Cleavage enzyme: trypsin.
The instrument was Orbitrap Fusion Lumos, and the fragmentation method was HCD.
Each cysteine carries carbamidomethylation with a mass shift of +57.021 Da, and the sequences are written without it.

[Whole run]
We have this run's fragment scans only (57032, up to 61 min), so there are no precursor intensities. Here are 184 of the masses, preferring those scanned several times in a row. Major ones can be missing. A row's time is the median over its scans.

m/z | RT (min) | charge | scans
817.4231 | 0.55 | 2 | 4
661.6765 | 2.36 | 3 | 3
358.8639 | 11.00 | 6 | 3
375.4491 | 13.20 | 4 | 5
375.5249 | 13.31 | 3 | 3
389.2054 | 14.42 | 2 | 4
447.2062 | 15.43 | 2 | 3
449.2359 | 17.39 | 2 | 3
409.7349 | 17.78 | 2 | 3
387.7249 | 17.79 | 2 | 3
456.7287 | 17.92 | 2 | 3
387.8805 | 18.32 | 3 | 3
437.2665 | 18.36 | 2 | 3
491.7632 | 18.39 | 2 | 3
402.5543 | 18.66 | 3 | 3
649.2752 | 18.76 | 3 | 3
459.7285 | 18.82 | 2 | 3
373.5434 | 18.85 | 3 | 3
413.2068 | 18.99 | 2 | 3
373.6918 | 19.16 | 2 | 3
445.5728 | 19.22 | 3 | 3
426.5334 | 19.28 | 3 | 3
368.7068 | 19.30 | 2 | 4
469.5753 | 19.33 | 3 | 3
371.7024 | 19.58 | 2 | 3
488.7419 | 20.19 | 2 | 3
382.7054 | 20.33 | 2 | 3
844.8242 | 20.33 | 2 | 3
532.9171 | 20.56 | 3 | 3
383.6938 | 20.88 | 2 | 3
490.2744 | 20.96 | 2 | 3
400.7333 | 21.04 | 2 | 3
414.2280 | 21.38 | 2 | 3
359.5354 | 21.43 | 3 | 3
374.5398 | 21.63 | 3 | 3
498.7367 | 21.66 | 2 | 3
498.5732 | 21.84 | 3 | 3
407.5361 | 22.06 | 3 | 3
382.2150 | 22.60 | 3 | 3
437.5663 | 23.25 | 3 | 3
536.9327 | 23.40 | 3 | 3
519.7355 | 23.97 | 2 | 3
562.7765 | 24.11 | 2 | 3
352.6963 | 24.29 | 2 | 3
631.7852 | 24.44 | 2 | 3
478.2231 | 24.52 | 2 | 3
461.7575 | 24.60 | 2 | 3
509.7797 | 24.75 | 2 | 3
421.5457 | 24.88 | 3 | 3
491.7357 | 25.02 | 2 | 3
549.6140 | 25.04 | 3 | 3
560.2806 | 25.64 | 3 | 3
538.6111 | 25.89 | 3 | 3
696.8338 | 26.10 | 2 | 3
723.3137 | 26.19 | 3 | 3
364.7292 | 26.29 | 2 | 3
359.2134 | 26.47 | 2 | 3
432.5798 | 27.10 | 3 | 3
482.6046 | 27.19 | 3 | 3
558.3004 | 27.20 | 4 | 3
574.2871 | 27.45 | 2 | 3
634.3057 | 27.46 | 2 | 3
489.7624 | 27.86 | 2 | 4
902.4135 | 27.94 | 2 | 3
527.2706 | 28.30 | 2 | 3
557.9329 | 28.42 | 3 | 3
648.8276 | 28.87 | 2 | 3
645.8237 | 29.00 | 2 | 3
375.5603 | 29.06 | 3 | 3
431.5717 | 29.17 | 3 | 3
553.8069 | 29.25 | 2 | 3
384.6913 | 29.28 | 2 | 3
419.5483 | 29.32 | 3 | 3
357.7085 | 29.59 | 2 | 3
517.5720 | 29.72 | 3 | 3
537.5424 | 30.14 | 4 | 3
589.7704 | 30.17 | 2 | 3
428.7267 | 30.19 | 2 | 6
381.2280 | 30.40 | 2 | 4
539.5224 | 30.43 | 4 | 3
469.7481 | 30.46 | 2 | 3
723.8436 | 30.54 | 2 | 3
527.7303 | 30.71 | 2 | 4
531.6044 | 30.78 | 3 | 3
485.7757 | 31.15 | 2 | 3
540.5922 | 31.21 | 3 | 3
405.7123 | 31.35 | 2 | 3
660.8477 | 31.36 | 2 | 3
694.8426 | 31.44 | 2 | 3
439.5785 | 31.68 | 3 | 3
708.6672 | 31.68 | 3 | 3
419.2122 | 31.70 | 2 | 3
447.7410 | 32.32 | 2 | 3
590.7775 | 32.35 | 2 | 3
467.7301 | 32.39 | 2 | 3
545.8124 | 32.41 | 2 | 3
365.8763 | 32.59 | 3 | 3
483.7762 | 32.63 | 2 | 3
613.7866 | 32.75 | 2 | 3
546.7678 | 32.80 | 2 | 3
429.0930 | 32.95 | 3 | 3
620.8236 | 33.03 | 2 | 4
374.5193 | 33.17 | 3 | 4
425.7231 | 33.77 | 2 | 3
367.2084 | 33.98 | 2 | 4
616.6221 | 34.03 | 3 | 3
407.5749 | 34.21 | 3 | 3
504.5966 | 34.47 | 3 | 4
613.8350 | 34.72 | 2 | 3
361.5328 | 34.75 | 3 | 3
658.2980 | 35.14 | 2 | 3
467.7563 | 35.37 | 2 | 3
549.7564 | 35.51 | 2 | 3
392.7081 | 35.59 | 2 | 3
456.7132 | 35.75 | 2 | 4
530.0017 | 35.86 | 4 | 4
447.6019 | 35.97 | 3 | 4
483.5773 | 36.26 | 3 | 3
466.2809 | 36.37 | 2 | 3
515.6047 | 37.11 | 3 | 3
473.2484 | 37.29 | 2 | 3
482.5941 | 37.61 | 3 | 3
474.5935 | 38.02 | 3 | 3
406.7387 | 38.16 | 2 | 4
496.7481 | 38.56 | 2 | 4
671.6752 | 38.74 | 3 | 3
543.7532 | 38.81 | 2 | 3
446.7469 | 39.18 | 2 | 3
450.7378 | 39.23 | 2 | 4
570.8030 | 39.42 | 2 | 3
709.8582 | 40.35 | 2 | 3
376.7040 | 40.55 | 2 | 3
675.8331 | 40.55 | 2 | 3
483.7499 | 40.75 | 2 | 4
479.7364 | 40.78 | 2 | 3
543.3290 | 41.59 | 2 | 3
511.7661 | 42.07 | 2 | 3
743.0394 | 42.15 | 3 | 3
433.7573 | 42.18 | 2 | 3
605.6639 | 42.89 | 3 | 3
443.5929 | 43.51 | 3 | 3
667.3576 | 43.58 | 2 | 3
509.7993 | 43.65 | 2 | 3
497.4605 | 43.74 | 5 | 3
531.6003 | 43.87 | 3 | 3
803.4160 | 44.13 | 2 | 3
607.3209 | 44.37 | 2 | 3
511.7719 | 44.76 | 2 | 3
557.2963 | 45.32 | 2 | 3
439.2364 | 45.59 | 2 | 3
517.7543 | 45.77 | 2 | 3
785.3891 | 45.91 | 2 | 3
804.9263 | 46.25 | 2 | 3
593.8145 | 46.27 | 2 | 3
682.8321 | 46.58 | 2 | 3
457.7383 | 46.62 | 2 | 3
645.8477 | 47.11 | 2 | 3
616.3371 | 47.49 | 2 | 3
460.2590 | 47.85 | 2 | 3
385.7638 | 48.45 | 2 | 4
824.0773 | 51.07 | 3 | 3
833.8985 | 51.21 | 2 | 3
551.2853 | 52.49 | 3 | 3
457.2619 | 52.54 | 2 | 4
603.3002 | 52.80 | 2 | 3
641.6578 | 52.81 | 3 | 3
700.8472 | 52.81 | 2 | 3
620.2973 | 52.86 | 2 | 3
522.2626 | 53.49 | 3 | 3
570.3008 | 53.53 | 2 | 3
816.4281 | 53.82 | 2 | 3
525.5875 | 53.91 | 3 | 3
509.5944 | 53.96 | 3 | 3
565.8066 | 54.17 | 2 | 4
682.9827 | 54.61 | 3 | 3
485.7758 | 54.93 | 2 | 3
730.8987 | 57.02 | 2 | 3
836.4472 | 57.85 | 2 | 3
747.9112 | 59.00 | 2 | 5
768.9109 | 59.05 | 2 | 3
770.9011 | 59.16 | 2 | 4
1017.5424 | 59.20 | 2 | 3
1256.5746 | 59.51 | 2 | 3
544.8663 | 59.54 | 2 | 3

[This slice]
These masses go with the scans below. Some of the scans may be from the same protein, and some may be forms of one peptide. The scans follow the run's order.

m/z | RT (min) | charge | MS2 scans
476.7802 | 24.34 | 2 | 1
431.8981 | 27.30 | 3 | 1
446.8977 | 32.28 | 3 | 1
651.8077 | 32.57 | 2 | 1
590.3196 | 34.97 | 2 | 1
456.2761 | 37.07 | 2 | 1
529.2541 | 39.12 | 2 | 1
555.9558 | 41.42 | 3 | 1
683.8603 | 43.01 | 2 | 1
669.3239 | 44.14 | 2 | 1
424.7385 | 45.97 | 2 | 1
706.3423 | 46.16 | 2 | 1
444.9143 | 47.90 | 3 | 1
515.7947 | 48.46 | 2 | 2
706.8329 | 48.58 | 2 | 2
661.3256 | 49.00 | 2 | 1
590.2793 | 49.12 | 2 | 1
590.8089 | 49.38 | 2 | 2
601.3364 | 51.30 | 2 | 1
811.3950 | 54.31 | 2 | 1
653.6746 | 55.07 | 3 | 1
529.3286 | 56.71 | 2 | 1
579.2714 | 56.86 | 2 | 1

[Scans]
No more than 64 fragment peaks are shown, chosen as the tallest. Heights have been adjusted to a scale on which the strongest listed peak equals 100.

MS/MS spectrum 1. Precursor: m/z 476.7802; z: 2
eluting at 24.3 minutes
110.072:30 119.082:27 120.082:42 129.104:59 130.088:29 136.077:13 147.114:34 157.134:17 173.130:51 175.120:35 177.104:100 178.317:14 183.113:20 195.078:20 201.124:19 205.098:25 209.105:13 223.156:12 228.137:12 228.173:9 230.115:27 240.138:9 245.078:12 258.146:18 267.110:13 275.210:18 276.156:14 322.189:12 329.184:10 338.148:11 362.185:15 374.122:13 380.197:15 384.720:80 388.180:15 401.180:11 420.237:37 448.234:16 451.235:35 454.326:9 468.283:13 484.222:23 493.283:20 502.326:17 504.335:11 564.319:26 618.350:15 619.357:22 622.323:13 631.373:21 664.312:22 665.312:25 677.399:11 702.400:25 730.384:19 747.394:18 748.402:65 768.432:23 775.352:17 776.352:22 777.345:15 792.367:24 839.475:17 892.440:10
Best candidate: IAHELIEK (0.99)
Peak assignments:
110.07: imm. H
129.10: y1-H2O+
130.09: y1-NH3+
147.11: y1+
157.13: a2+
258.15: y2-H2O+
276.16: y2+
322.19: b3+
338.15: internal-AHE
362.19: internal-HEL-H2O
380.20: internal-HEL
384.72: y6++
420.24: y7++
451.24: b4+
493.28: internal-HELI
502.33: y4+
564.32: b5+
631.37: y5+
677.40: b6+
768.43: y6+
839.48: y7+

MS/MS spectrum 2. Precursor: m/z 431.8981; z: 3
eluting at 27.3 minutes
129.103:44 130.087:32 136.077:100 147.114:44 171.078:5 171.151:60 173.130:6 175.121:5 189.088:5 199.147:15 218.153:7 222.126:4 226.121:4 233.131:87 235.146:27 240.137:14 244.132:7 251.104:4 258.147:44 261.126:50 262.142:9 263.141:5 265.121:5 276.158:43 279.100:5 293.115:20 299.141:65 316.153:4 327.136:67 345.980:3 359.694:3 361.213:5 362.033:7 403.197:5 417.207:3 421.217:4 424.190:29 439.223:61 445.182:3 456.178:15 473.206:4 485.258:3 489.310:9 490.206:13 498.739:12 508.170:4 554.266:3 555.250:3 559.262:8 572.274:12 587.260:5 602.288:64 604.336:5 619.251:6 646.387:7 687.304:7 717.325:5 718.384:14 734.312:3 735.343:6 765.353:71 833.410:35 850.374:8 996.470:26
Best candidate: VVVYDNDKVDK (0.99)
Peak assignments:
129.10: y1-H2O+
130.09: y1-NH3+
136.08: imm. Y
147.11: y1+
171.15: a2+
199.15: b2+
244.13: y2-H2O+
262.14: y2+
359.69: y6++
361.21: y3+
417.21: y7++
473.21: internal-DNDK
489.31: y4+
498.74: y8++
508.17: internal-YDND
604.34: y5+
718.38: y6+
833.41: y7+
996.47: y8+

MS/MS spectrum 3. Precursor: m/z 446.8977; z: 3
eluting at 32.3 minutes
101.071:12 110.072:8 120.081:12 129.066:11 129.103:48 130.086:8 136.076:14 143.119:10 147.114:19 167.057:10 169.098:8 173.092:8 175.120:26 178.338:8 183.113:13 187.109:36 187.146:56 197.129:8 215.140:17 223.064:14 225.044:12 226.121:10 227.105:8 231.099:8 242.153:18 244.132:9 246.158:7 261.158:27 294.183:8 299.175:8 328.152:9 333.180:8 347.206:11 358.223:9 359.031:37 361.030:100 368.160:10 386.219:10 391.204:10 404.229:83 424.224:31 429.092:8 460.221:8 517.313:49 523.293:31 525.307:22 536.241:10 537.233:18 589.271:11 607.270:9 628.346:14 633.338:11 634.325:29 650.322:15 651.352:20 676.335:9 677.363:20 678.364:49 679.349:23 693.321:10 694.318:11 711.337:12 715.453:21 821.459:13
Best candidate: KDFSQ(deam)SQLGTAR (0.95)
Peak assignments:
101.07: imm. Q
120.08: imm. F
175.12: y1+
226.12: b2-H2O+
227.11: b2-NH3+
244.13: b2+
246.16: y2+
299.18: internal-QLG
347.21: y3+
386.22: y4-H2O+
391.20: b3+
404.23: y4+
460.22: b4-H2O+
517.31: y5+
589.27: b5-H2O+
628.35: y6-NH3+
694.32: b6+

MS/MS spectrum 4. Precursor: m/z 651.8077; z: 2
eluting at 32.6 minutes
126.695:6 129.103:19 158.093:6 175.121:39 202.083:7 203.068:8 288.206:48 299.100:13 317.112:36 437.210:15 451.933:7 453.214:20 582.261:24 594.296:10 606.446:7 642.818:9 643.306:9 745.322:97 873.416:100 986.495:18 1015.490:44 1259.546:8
Best candidate: DSNIKYEYDR (0.99)
Peak assignments:
158.09: y1-NH3+
175.12: y1+
202.08: internal-SN
203.07: b2+
299.10: b3-H2O+
317.11: b3+
437.21: y6++
453.21: y3+
582.26: y4+
594.30: y9++
745.32: y5+
873.42: y6+
986.50: y7+

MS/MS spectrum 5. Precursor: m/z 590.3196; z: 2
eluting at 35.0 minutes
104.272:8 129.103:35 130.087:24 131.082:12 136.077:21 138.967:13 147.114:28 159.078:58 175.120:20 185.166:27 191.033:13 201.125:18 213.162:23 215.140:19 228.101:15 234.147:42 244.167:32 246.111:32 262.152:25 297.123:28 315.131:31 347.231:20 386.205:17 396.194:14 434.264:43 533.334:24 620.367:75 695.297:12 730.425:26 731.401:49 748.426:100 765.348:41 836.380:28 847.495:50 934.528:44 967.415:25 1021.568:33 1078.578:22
Best candidate: TGSSVQSVSLSK (0.99)
Peak assignments:
129.10: y1-H2O+
130.09: y1-NH3+
131.08: a2+
147.11: y1+
159.08: b2+
201.13: internal-SL
228.10: b3-H2O+
234.15: y2+
246.11: b3+
315.13: b4-H2O+
347.23: y3+
434.26: y4+
533.33: y5+
620.37: y6+
731.40: y7-NH3+
748.43: y7+
847.50: y8+
934.53: y9+
1021.57: y10+
1078.58: y11+

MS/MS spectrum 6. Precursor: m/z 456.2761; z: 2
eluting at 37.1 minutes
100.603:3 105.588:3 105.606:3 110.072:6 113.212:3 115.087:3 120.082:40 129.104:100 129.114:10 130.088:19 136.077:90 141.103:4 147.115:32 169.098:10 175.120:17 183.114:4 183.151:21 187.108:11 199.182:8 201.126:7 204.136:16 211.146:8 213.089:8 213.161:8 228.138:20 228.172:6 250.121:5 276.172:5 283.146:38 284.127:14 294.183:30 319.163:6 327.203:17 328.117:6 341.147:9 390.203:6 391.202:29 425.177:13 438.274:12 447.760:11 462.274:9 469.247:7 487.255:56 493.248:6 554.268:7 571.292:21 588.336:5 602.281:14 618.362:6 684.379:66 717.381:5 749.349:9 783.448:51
Best candidate: KVLNYFK (0.99)
Peak assignments:
120.08: imm. F
129.10: y1-H2O+
130.09: y1-NH3+
136.08: imm. Y
147.12: y1+
211.15: b2-NH3+
213.16: internal-VL
228.14: internal-LN
228.17: b2+
276.17: y2-H2O+
294.18: y2+
327.20: internal-VLN
391.20: internal-LNY
438.27: b4-NH3+
447.76: precursor-NH3++
554.27: y4-NH3+
571.29: y4+
618.36: b5+
684.38: y5+
783.45: y6+

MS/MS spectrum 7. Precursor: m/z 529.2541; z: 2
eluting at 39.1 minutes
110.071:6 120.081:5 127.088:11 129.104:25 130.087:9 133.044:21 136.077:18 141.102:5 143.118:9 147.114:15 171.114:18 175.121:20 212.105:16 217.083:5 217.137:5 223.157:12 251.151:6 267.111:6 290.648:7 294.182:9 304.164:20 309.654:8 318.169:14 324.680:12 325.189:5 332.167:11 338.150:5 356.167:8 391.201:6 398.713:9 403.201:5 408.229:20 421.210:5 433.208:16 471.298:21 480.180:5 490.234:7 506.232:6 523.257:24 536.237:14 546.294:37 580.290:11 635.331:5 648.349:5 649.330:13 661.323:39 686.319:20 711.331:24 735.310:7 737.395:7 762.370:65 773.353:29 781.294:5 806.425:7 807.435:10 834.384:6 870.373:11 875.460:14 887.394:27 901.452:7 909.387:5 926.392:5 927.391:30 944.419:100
Best candidate: IGNSYDNFK (0.99)
Peak assignments:
120.08: imm. F
129.10: y1-H2O+
130.09: y1-NH3+
136.08: imm. Y
143.12: a2+
147.11: y1+
171.11: b2+
294.18: y2+
391.20: y3-NH3+
408.23: y3+
480.18: internal-NSYD
506.23: y4-NH3+
523.26: y4+
686.32: y5+
773.35: y6+
870.37: y7-NH3+
887.39: y7+
927.39: y8-NH3+
944.42: y8+
Probably mixed in: NKHEAMITDLEER/3 at m/z 529.26, with y1+ 175.12, y2+ 304.16, y3+ 433.21, y4+ 546.29, b5+ 580.29, y5+ 661.32, b6+ 711.33, y6+ 762.37, y7+ 875.46

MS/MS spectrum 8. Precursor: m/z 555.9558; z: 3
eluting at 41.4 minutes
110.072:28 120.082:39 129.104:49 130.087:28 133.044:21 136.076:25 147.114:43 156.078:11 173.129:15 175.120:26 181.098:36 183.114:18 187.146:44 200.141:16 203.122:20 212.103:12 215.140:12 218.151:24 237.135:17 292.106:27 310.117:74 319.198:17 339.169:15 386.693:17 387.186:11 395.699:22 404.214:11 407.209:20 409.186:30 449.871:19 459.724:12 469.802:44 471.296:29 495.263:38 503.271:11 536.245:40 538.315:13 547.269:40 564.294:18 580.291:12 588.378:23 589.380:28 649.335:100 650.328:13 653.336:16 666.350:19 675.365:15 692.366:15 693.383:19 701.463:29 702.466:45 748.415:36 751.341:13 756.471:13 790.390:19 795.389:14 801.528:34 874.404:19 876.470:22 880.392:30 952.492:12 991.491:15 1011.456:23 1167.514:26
Best candidate: RFNEKDQVLETMR (0.99)
Peak assignments:
120.08: imm. F
175.12: y1+
386.69: b6-H2O++
387.19: b6-NH3++
395.70: b6++
407.21: y3+
459.72: b7++
536.25: y4+
547.27: b4+
649.34: y5+
675.37: b5+
748.42: y6+
790.39: b6+
876.47: y7+
991.49: y8+
Probably mixed in: GDHVIGIVTAK/2 at m/z 555.33, with y1+ 147.11, y2+ 218.15, b3+ 310.12, y3+ 319.20, b4+ 409.19, y6+ 588.38, y7+ 701.46

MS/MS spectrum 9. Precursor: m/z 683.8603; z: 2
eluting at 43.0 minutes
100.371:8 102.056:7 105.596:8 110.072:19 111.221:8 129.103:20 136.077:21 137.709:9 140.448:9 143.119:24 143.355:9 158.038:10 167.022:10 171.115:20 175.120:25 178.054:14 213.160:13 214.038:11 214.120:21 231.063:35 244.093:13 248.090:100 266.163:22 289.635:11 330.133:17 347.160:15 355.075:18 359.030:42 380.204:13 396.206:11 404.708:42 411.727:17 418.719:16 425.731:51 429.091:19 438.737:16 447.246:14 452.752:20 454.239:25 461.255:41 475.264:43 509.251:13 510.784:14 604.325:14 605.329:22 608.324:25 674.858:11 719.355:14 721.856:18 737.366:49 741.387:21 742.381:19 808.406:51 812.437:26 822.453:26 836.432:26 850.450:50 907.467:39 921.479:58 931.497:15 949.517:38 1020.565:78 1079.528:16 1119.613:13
Best candidate: HKNEVEIVAVND (0.99)
Peak assignments:
102.06: imm. E
110.07: imm. H
143.12: internal-VA-CO
171.12: internal-VA
214.12: internal-VN
231.06: y2-NH3+
244.09: internal-NE
248.09: y2+
266.16: b2+
330.13: y3-NH3+
347.16: y3+
380.20: b3+
425.73: b7++
475.26: b8++
509.25: b4+
510.78: b9++
608.32: b5+
674.86: precursor-H2O++
719.36: b6-H2O+
737.37: b6+
741.39: y7-H2O+
742.38: y7-NH3+
822.45: a7+
850.45: b7+
931.50: b8-H2O+
949.52: b8+
1020.57: b9+
1119.61: b10+

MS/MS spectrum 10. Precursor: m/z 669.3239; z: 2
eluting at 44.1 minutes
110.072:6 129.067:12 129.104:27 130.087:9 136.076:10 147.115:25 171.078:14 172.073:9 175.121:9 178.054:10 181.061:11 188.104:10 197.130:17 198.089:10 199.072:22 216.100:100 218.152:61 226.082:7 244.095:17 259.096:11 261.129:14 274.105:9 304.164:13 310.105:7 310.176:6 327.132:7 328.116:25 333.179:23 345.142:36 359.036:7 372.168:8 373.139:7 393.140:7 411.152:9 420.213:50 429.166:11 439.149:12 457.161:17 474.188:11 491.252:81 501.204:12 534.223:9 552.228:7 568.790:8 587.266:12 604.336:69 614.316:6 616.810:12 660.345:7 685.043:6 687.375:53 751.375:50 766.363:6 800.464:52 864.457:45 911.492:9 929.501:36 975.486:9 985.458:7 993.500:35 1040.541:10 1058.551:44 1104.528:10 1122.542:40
Best candidate: TNEELM(ox)IASDAK (0.99)
Peak assignments:
129.10: y1-H2O+
130.09: y1-NH3+
147.12: y1+
188.10: a2+
198.09: b2-H2O+
199.07: b2-NH3+
216.10: b2+
218.15: y2+
226.08: internal-NE-H2O
244.10: internal-NE
259.10: internal-EE
261.13: internal-LM(ox)
274.11: internal-ASD
327.13: b3-H2O+
328.12: b3-NH3+
333.18: y3+
345.14: b3+
373.14: internal-NEE
420.21: y4+
457.16: b4-NH3+
474.19: b4+
491.25: y5+
587.27: b5+
604.34: y6+
687.38: y7-CH4SO+
751.38: y7+
800.46: y8-CH4SO+
864.46: y8+
929.50: y9-CH4SO+
975.49: y9-H2O+
993.50: y9+
1058.55: y10-CH4SO+
1104.53: y10-H2O+
1122.54: y10+

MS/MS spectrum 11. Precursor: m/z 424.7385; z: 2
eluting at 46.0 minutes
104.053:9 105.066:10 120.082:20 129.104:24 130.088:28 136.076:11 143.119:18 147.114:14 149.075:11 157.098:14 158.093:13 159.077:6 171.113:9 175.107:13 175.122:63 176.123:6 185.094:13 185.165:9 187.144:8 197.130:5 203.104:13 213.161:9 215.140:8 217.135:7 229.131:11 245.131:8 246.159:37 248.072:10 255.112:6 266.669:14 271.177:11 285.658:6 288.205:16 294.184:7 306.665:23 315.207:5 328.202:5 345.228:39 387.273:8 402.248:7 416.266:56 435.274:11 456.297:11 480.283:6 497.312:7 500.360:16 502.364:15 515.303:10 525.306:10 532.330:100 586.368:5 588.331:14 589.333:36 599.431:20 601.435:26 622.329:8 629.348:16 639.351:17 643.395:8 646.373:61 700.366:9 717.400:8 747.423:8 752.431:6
Best candidate: TTNPFLR (0.99)
Peak assignments:
120.08: imm. F
158.09: y1-NH3+
175.11: a2+
175.12: y1+
176.12: y1+ isotope
185.09: b2-H2O+
203.10: b2+
266.67: y4++
271.18: y2-NH3+
288.21: y2+
435.27: y3+
515.30: y4-NH3+
532.33: y4+
629.35: y5-NH3+
646.37: y5+
747.42: y6+

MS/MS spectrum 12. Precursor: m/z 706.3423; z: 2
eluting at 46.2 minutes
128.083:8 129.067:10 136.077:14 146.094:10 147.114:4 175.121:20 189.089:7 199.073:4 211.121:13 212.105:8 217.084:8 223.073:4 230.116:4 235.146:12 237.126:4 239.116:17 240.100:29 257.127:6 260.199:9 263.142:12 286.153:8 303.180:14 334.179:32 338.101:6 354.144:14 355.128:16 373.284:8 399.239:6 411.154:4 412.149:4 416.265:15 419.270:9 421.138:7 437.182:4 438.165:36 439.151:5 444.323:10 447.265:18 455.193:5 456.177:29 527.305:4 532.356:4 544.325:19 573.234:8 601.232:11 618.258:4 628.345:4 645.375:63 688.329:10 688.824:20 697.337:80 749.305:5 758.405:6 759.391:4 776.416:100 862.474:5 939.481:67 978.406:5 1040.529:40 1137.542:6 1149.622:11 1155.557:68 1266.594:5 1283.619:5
Best candidate: QQDTYMTQLQR (0.99)
Peak assignments:
136.08: imm. Y
175.12: y1+
189.09: internal-DT-CO
199.07: internal-DT-H2O
212.11: internal-TQ-H2O
217.08: internal-DT
230.12: internal-TQ
239.12: b2-H2O+
240.10: b2-NH3+
257.13: b2+
286.15: y2-NH3+
303.18: y2+
354.14: b3-H2O+
355.13: b3-NH3+
399.24: y3-NH3+
416.27: y3+
455.19: b4-H2O+
456.18: b4-NH3+
544.33: y4+
618.26: b5-H2O+
628.35: y5-NH3+
645.38: y5+
697.34: precursor-H2O++
749.31: b6-H2O+
758.41: y6-H2O+
759.39: y6-NH3+
776.42: y6+
939.48: y7+
978.41: b8-H2O+
1040.53: y8+
1137.54: y9-H2O+
1155.56: y9+
1266.59: y10-NH3+
1283.62: y10+

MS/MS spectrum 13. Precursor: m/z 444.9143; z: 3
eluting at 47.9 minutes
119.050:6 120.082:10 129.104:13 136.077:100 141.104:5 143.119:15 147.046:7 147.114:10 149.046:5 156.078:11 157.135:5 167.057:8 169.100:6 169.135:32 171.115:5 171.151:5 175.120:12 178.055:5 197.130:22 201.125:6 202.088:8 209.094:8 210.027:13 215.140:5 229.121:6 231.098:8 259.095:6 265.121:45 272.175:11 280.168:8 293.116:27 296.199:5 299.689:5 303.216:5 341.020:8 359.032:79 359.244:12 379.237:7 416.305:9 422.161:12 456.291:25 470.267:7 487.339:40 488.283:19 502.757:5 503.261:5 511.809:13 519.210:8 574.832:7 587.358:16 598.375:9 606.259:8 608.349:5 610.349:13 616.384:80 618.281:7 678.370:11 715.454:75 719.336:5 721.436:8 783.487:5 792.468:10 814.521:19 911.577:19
Best candidate: YEEPVVEALRK (0.99)
Peak assignments:
129.10: y1-H2O+
136.08: imm. Y
147.11: y1+
169.14: internal-PV-CO
197.13: internal-PV
201.13: internal-VE-CO
229.12: internal-VE
231.10: internal-EE-CO
259.10: internal-EE
265.12: a2+
293.12: b2+
296.20: internal-PVV
299.69: y5-H2O++
303.22: y2+
416.31: y3+
422.16: b3+
456.29: y8++
487.34: y4+
511.81: y9-H2O++
519.21: b4+
598.38: y5-H2O+
616.38: y5+
618.28: b5+
715.45: y6+
814.52: y7+
911.58: y8+

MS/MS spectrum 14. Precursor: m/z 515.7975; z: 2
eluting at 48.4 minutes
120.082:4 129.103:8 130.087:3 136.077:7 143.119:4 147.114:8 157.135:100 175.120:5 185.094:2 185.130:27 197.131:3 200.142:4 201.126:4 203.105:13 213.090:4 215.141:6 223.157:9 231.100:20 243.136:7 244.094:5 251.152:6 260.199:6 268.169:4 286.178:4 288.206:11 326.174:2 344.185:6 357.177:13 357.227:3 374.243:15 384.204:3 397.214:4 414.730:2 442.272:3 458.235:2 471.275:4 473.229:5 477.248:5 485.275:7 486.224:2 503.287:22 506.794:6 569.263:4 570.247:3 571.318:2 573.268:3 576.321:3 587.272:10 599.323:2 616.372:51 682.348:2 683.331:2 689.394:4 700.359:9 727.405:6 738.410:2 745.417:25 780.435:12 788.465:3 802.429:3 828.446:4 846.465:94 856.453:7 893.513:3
Best candidate: AITEIENIK (0.99)
Peak assignments:
129.10: y1-H2O+
130.09: y1-NH3+
147.11: y1+
157.14: a2+
185.13: b2+
197.13: internal-IT-H2O
203.11: internal-TE-CO
213.09: internal-TE-H2O
215.14: internal-IT
231.10: internal-TE
243.14: internal-EI
244.09: internal-EN
260.20: y2+
268.17: b3-H2O+
286.18: b3+
326.17: internal-ITE-H2O
344.19: internal-ITE
374.24: y3+
397.21: b4-H2O+
414.73: y7-H2O++
471.28: y8-H2O++
473.23: internal-TEIE
485.28: y4-H2O+
486.22: internal-EIEN
503.29: y4+
506.79: precursor-H2O++
616.37: y5+
727.41: y6-H2O+
745.42: y6+
828.45: y7-H2O+
846.47: y7+

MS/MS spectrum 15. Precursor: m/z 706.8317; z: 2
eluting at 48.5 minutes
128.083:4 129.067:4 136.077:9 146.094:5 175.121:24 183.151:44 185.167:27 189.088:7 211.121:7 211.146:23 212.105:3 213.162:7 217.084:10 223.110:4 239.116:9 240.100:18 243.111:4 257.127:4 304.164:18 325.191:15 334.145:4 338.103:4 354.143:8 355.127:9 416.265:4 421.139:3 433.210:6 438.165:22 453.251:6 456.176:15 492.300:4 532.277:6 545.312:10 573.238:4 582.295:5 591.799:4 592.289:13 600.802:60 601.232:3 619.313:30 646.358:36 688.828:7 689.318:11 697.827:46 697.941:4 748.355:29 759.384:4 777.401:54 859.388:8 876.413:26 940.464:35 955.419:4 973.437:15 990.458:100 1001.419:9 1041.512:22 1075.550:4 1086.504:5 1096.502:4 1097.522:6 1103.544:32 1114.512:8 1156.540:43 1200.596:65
Compared with scan 12, this peptide measures about 0.98 Da heavier. Shared peaks include scan 12's b2+ and y1+. Shifted by that mass: scan 12's y2+ to 304.16, y4+ to 545.31, y5+ to 646.36, y6+ to 777.40, y7+ to 940.46.
Best candidate: QQDTYMTQLQ(deam)R (0.65); alternatively QQDTYMTQ(deam)LQR (0.35)
Peak assignments (first sequence):
136.08: imm. Y
175.12: y1+
239.12: b2-H2O+
240.10: b2-NH3+
257.13: b2+
304.16: y2+
354.14: b3-H2O+
355.13: b3-NH3+
456.18: b4-NH3+
545.31: y4+
646.36: y5+
697.83: precursor-H2O++
759.38: y6-H2O+
777.40: y6+
940.46: y7+
1041.51: y8+
1156.54: y9+

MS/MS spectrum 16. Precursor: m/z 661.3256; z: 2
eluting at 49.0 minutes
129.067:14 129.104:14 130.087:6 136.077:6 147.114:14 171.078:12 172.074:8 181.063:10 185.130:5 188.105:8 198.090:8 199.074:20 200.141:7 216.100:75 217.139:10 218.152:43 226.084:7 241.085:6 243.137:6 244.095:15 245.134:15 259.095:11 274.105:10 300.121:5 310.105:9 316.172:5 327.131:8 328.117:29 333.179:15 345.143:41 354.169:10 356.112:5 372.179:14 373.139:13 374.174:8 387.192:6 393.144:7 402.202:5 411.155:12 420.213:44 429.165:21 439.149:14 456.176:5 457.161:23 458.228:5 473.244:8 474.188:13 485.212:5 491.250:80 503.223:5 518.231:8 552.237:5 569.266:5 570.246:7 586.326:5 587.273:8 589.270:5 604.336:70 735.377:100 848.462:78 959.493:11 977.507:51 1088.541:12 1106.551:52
Relative to scan 10, this peptide measures about 16.00 Da lighter. Shared peaks include scan 10's b4+, b5+, y1+, y2+, y3+, y4+, y5+ and y6+. Moved by the same mass: that scan's y7+ to 735.38, y8+ to 848.46, y9+ to 977.51, y10+ to 1106.55.
Best candidate: TNEELMIASDAK (0.99)
Peak assignments:
129.10: y1-H2O+
130.09: y1-NH3+
147.11: y1+
185.13: internal-IA
188.11: a2+
198.09: b2-H2O+
199.07: b2-NH3+
200.14: y2-H2O+
216.10: b2+
217.14: internal-LM-CO
218.15: y2+
226.08: internal-NE-H2O
241.09: internal-EE-H2O
243.14: internal-EL
244.10: internal-NE
245.13: internal-LM
259.10: internal-EE
274.11: internal-ASD
316.17: internal-MIA
327.13: b3-H2O+
328.12: b3-NH3+
333.18: y3+
345.14: b3+
354.17: internal-EEL-H2O
372.18: internal-EEL
373.14: internal-NEE
387.19: internal-IASD
402.20: y4-H2O+
420.21: y4+
456.18: b4-H2O+
457.16: b4-NH3+
473.24: y5-H2O+
474.19: b4+
491.25: y5+
503.22: internal-EELM
569.27: b5-H2O+
570.25: b5-NH3+
586.33: y6-H2O+
587.27: b5+
604.34: y6+
735.38: y7+
848.46: y8+
959.49: y9-H2O+
977.51: y9+
1088.54: y10-H2O+
1106.55: y10+

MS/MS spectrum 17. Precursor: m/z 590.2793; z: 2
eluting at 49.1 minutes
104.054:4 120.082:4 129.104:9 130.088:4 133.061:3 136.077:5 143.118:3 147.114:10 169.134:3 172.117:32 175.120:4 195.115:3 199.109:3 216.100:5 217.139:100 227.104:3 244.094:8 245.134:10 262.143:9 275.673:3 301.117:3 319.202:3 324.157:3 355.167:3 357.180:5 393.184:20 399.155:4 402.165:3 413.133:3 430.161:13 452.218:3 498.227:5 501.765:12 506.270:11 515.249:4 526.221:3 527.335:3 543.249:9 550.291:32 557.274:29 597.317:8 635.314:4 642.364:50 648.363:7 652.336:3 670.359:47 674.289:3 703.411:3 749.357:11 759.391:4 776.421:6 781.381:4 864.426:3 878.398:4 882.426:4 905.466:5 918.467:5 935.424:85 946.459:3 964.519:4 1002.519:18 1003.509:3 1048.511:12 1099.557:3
Best candidate: MIGENEIMDK (0.99)
Peak assignments:
104.05: imm. M
129.10: y1-H2O+
130.09: y1-NH3+
147.11: y1+
216.10: internal-EN-CO
217.14: a2+
244.09: internal-EN
245.13: b2+
262.14: y2+
301.12: internal-GEN
357.18: internal-NEI
393.18: y3+
430.16: internal-GENE
506.27: y4+
635.31: y5+
674.29: b6+
749.36: y6+
878.40: y7+
935.42: y8+
1048.51: y9+

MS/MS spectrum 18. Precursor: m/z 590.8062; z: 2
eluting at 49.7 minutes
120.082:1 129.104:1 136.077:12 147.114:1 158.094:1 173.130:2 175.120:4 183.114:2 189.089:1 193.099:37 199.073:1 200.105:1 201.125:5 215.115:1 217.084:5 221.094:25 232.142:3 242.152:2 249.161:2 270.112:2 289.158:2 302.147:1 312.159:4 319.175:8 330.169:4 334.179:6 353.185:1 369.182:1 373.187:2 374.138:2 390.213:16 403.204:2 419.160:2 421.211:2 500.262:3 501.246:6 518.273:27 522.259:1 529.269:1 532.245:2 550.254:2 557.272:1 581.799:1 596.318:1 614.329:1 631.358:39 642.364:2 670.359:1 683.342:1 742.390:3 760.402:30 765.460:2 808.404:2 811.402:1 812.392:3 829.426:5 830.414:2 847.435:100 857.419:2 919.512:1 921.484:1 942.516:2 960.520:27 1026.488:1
Best candidate: GYLSEIQASGR (0.99)
Peak assignments:
136.08: imm. Y
158.09: y1-NH3+
173.13: internal-LS-CO
175.12: y1+
183.11: internal-LS-H2O
189.09: internal-SE-CO
193.10: a2+
199.07: internal-SE-H2O
200.11: internal-QA
201.13: internal-LS
215.12: y2-NH3+
217.08: internal-SE
221.09: b2+
232.14: y2+
242.15: internal-IQ
302.15: y3-NH3+
312.16: internal-LSE-H2O
319.18: y3+
330.17: internal-LSE
334.18: b3+
373.19: y4-NH3+
390.21: y4+
403.20: b4-H2O+
421.21: b4+
500.26: y5-H2O+
501.25: y5-NH3+
518.27: y5+
522.26: a5+
532.25: b5-H2O+
550.25: b5+
581.80: precursor-H2O++
614.33: y6-NH3+
631.36: y6+
742.39: y7-H2O+
760.40: y7+
829.43: y8-H2O+
830.41: y8-NH3+
847.44: y8+
942.52: y9-H2O+
960.52: y9+

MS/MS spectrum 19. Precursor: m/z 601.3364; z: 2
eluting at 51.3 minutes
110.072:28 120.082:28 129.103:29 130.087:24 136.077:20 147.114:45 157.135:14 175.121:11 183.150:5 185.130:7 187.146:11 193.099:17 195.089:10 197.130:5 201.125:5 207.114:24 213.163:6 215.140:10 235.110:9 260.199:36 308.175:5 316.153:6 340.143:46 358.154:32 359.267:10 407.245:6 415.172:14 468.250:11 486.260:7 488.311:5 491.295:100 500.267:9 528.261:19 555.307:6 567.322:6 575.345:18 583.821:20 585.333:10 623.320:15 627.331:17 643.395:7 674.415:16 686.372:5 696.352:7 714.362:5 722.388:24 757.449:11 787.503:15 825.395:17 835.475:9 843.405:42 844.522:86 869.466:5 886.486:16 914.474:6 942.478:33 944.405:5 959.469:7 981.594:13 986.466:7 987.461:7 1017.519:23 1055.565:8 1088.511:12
Best candidate: GYHGLVSEVLK (0.99)
Peak assignments:
110.07: imm. H
129.10: y1-H2O+
130.09: y1-NH3+
136.08: imm. Y
147.11: y1+
193.10: a2+
195.09: internal-HG
213.16: internal-LV
260.20: y2+
308.18: internal-HGL
316.15: internal-VSE
340.14: b3-H2O+
358.15: b3+
359.27: y3+
407.25: internal-HGLV
415.17: b4+
488.31: y4+
491.30: y9++
500.27: a5+
528.26: b5+
575.35: y5+
627.33: b6+
674.42: y6+
686.37: a7+
696.35: b7-H2O+
714.36: b7+
787.50: y7+
825.40: b8-H2O+
843.41: b8+
844.52: y8+
942.48: b9+
1055.57: b10+

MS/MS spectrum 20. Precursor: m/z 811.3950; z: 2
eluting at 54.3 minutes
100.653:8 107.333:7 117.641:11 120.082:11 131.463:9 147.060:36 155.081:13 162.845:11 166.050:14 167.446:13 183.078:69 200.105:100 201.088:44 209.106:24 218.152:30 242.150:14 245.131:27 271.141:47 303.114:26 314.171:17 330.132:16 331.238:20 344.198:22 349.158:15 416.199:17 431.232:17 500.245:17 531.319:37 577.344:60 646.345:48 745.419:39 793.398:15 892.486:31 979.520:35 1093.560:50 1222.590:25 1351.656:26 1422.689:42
Best candidate: AQAEQ(deam)NSFVDAELAK (0.98)
Peak assignments:
120.08: imm. F
183.08: b2-NH3+
200.11: b2+
201.09: internal-AE
218.15: y2+
271.14: b3+
330.13: internal-AEQ(deam)
331.24: y3+
531.32: y5+
646.35: y6+
745.42: y7+
892.49: y8+
979.52: y9+
1093.56: y10+
1351.66: y12+
1422.69: y13+

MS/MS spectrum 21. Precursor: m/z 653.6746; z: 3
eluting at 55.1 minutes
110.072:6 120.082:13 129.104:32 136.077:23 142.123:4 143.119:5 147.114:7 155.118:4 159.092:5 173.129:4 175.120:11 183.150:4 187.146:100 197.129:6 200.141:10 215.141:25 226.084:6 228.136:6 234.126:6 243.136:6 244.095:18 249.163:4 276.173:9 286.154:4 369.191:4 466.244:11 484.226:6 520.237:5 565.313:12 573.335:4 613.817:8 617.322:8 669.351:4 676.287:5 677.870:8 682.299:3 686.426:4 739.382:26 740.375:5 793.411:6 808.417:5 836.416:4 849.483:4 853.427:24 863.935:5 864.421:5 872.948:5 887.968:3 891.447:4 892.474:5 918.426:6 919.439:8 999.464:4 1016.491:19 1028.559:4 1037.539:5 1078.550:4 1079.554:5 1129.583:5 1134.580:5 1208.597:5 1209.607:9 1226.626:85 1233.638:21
Best candidate: TLENFKPLYNSSVYQR (0.99)
Peak assignments:
120.08: imm. F
136.08: imm. Y
175.12: y1+
187.15: a2+
197.13: b2-H2O+
215.14: b2+
226.08: internal-EN-H2O
243.14: internal-LE
244.10: internal-EN
276.17: internal-FK
286.15: y2-NH3+
466.24: y3+
565.31: y4+
613.82: y10++
669.35: y11-NH3++
677.87: y11++
739.38: y6+
808.42: y13++
853.43: y7+
863.94: y14-H2O++
864.42: y14-NH3++
872.95: y14++
999.46: y8-NH3+
1016.49: y8+
1129.58: y9+
1209.61: y10-NH3+
1226.63: y10+

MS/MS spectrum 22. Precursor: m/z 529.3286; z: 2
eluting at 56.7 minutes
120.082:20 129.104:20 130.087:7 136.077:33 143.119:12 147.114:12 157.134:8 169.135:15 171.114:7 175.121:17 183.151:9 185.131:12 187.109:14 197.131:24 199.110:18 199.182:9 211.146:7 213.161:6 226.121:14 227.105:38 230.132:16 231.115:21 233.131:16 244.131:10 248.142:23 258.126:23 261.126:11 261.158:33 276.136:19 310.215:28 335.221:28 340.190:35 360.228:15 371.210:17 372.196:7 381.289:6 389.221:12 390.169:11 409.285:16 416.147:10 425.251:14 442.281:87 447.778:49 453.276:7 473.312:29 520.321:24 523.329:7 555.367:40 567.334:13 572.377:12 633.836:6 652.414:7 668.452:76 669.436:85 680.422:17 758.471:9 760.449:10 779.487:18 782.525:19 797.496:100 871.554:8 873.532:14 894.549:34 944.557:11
Best candidate: QFLPVLVNK (0.99)
Peak assignments:
120.08: imm. F
129.10: y1-H2O+
130.09: y1-NH3+
147.11: y1+
169.14: internal-PV-CO
183.15: internal-LP-CO
197.13: internal-PV
211.15: internal-LP
213.16: internal-VL
244.13: y2-NH3+
248.14: a2+
258.13: b2-H2O+
261.16: y2+
276.14: b2+
310.22: internal-LPV
335.22: y6++
360.23: y3+
371.21: b3-H2O+
372.20: b3-NH3+
389.22: b3+
409.29: internal-PVLV
473.31: y4+
520.32: precursor-H2O++
523.33: internal-PVLVN
567.33: b5-H2O+
572.38: y5+
652.41: y6-NH3+
669.44: y6+
680.42: b6-H2O+
779.49: b7-H2O+
782.53: y7+
797.50: b7+

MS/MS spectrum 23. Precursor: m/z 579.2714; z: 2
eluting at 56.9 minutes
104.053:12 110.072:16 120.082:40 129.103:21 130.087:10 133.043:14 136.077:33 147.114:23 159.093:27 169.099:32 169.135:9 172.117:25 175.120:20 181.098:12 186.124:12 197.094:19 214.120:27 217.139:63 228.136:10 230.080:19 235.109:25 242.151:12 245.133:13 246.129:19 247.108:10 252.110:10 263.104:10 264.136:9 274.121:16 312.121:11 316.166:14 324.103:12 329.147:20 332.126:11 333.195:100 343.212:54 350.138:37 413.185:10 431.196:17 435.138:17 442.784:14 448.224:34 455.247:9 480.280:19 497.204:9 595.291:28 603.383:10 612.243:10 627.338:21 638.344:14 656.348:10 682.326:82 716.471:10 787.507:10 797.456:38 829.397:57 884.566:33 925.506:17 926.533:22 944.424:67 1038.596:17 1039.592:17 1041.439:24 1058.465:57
Best candidate: VNDFSFDWK (0.99)
Peak assignments:
120.08: imm. F
129.10: y1-H2O+
130.09: y1-NH3+
147.11: y1+
159.09: imm. W
186.12: a2+
197.09: b2-NH3+
214.12: b2+
230.08: internal-ND
235.11: internal-FS
263.10: internal-DF
312.12: b3-NH3+
316.17: y2-NH3+
329.15: b3+
332.13: internal-DFS-H2O
333.20: y2+
350.14: internal-DFS
431.20: y3-NH3+
448.22: y3+
497.20: internal-DFSF
595.29: y4+
682.33: y5+
829.40: y6+
944.42: y7+
1041.44: y8-NH3+
1058.47: y8+

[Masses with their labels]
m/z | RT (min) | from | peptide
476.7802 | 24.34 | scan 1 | IAHELIEK
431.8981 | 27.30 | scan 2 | VVVYDNDKVDK
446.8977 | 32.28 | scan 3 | KDFSQ(deam)SQLGTAR
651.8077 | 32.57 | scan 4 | DSNIKYEYDR
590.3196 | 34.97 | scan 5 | TGSSVQSVSLSK
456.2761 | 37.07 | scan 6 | KVLNYFK
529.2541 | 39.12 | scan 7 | IGNSYDNFK
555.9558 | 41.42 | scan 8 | RFNEKDQVLETMR
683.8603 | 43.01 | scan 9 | HKNEVEIVAVND
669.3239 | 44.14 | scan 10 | TNEELM(ox)IASDAK
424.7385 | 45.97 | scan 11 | TTNPFLR
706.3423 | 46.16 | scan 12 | QQDTYMTQLQR
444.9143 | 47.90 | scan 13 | YEEPVVEALRK
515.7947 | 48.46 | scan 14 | AITEIENIK
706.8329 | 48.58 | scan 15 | QQDTYMTQLQ(deam)R (site uncertain)
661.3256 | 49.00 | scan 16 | TNEELMIASDAK
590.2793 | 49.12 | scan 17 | MIGENEIMDK
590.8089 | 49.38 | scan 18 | GYLSEIQASGR
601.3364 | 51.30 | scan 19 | GYHGLVSEVLK
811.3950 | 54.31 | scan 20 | AQAEQ(deam)NSFVDAELAK
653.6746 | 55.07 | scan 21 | TLENFKPLYNSSVYQR
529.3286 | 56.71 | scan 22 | QFLPVLVNK
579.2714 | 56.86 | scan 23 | VNDFSFDWK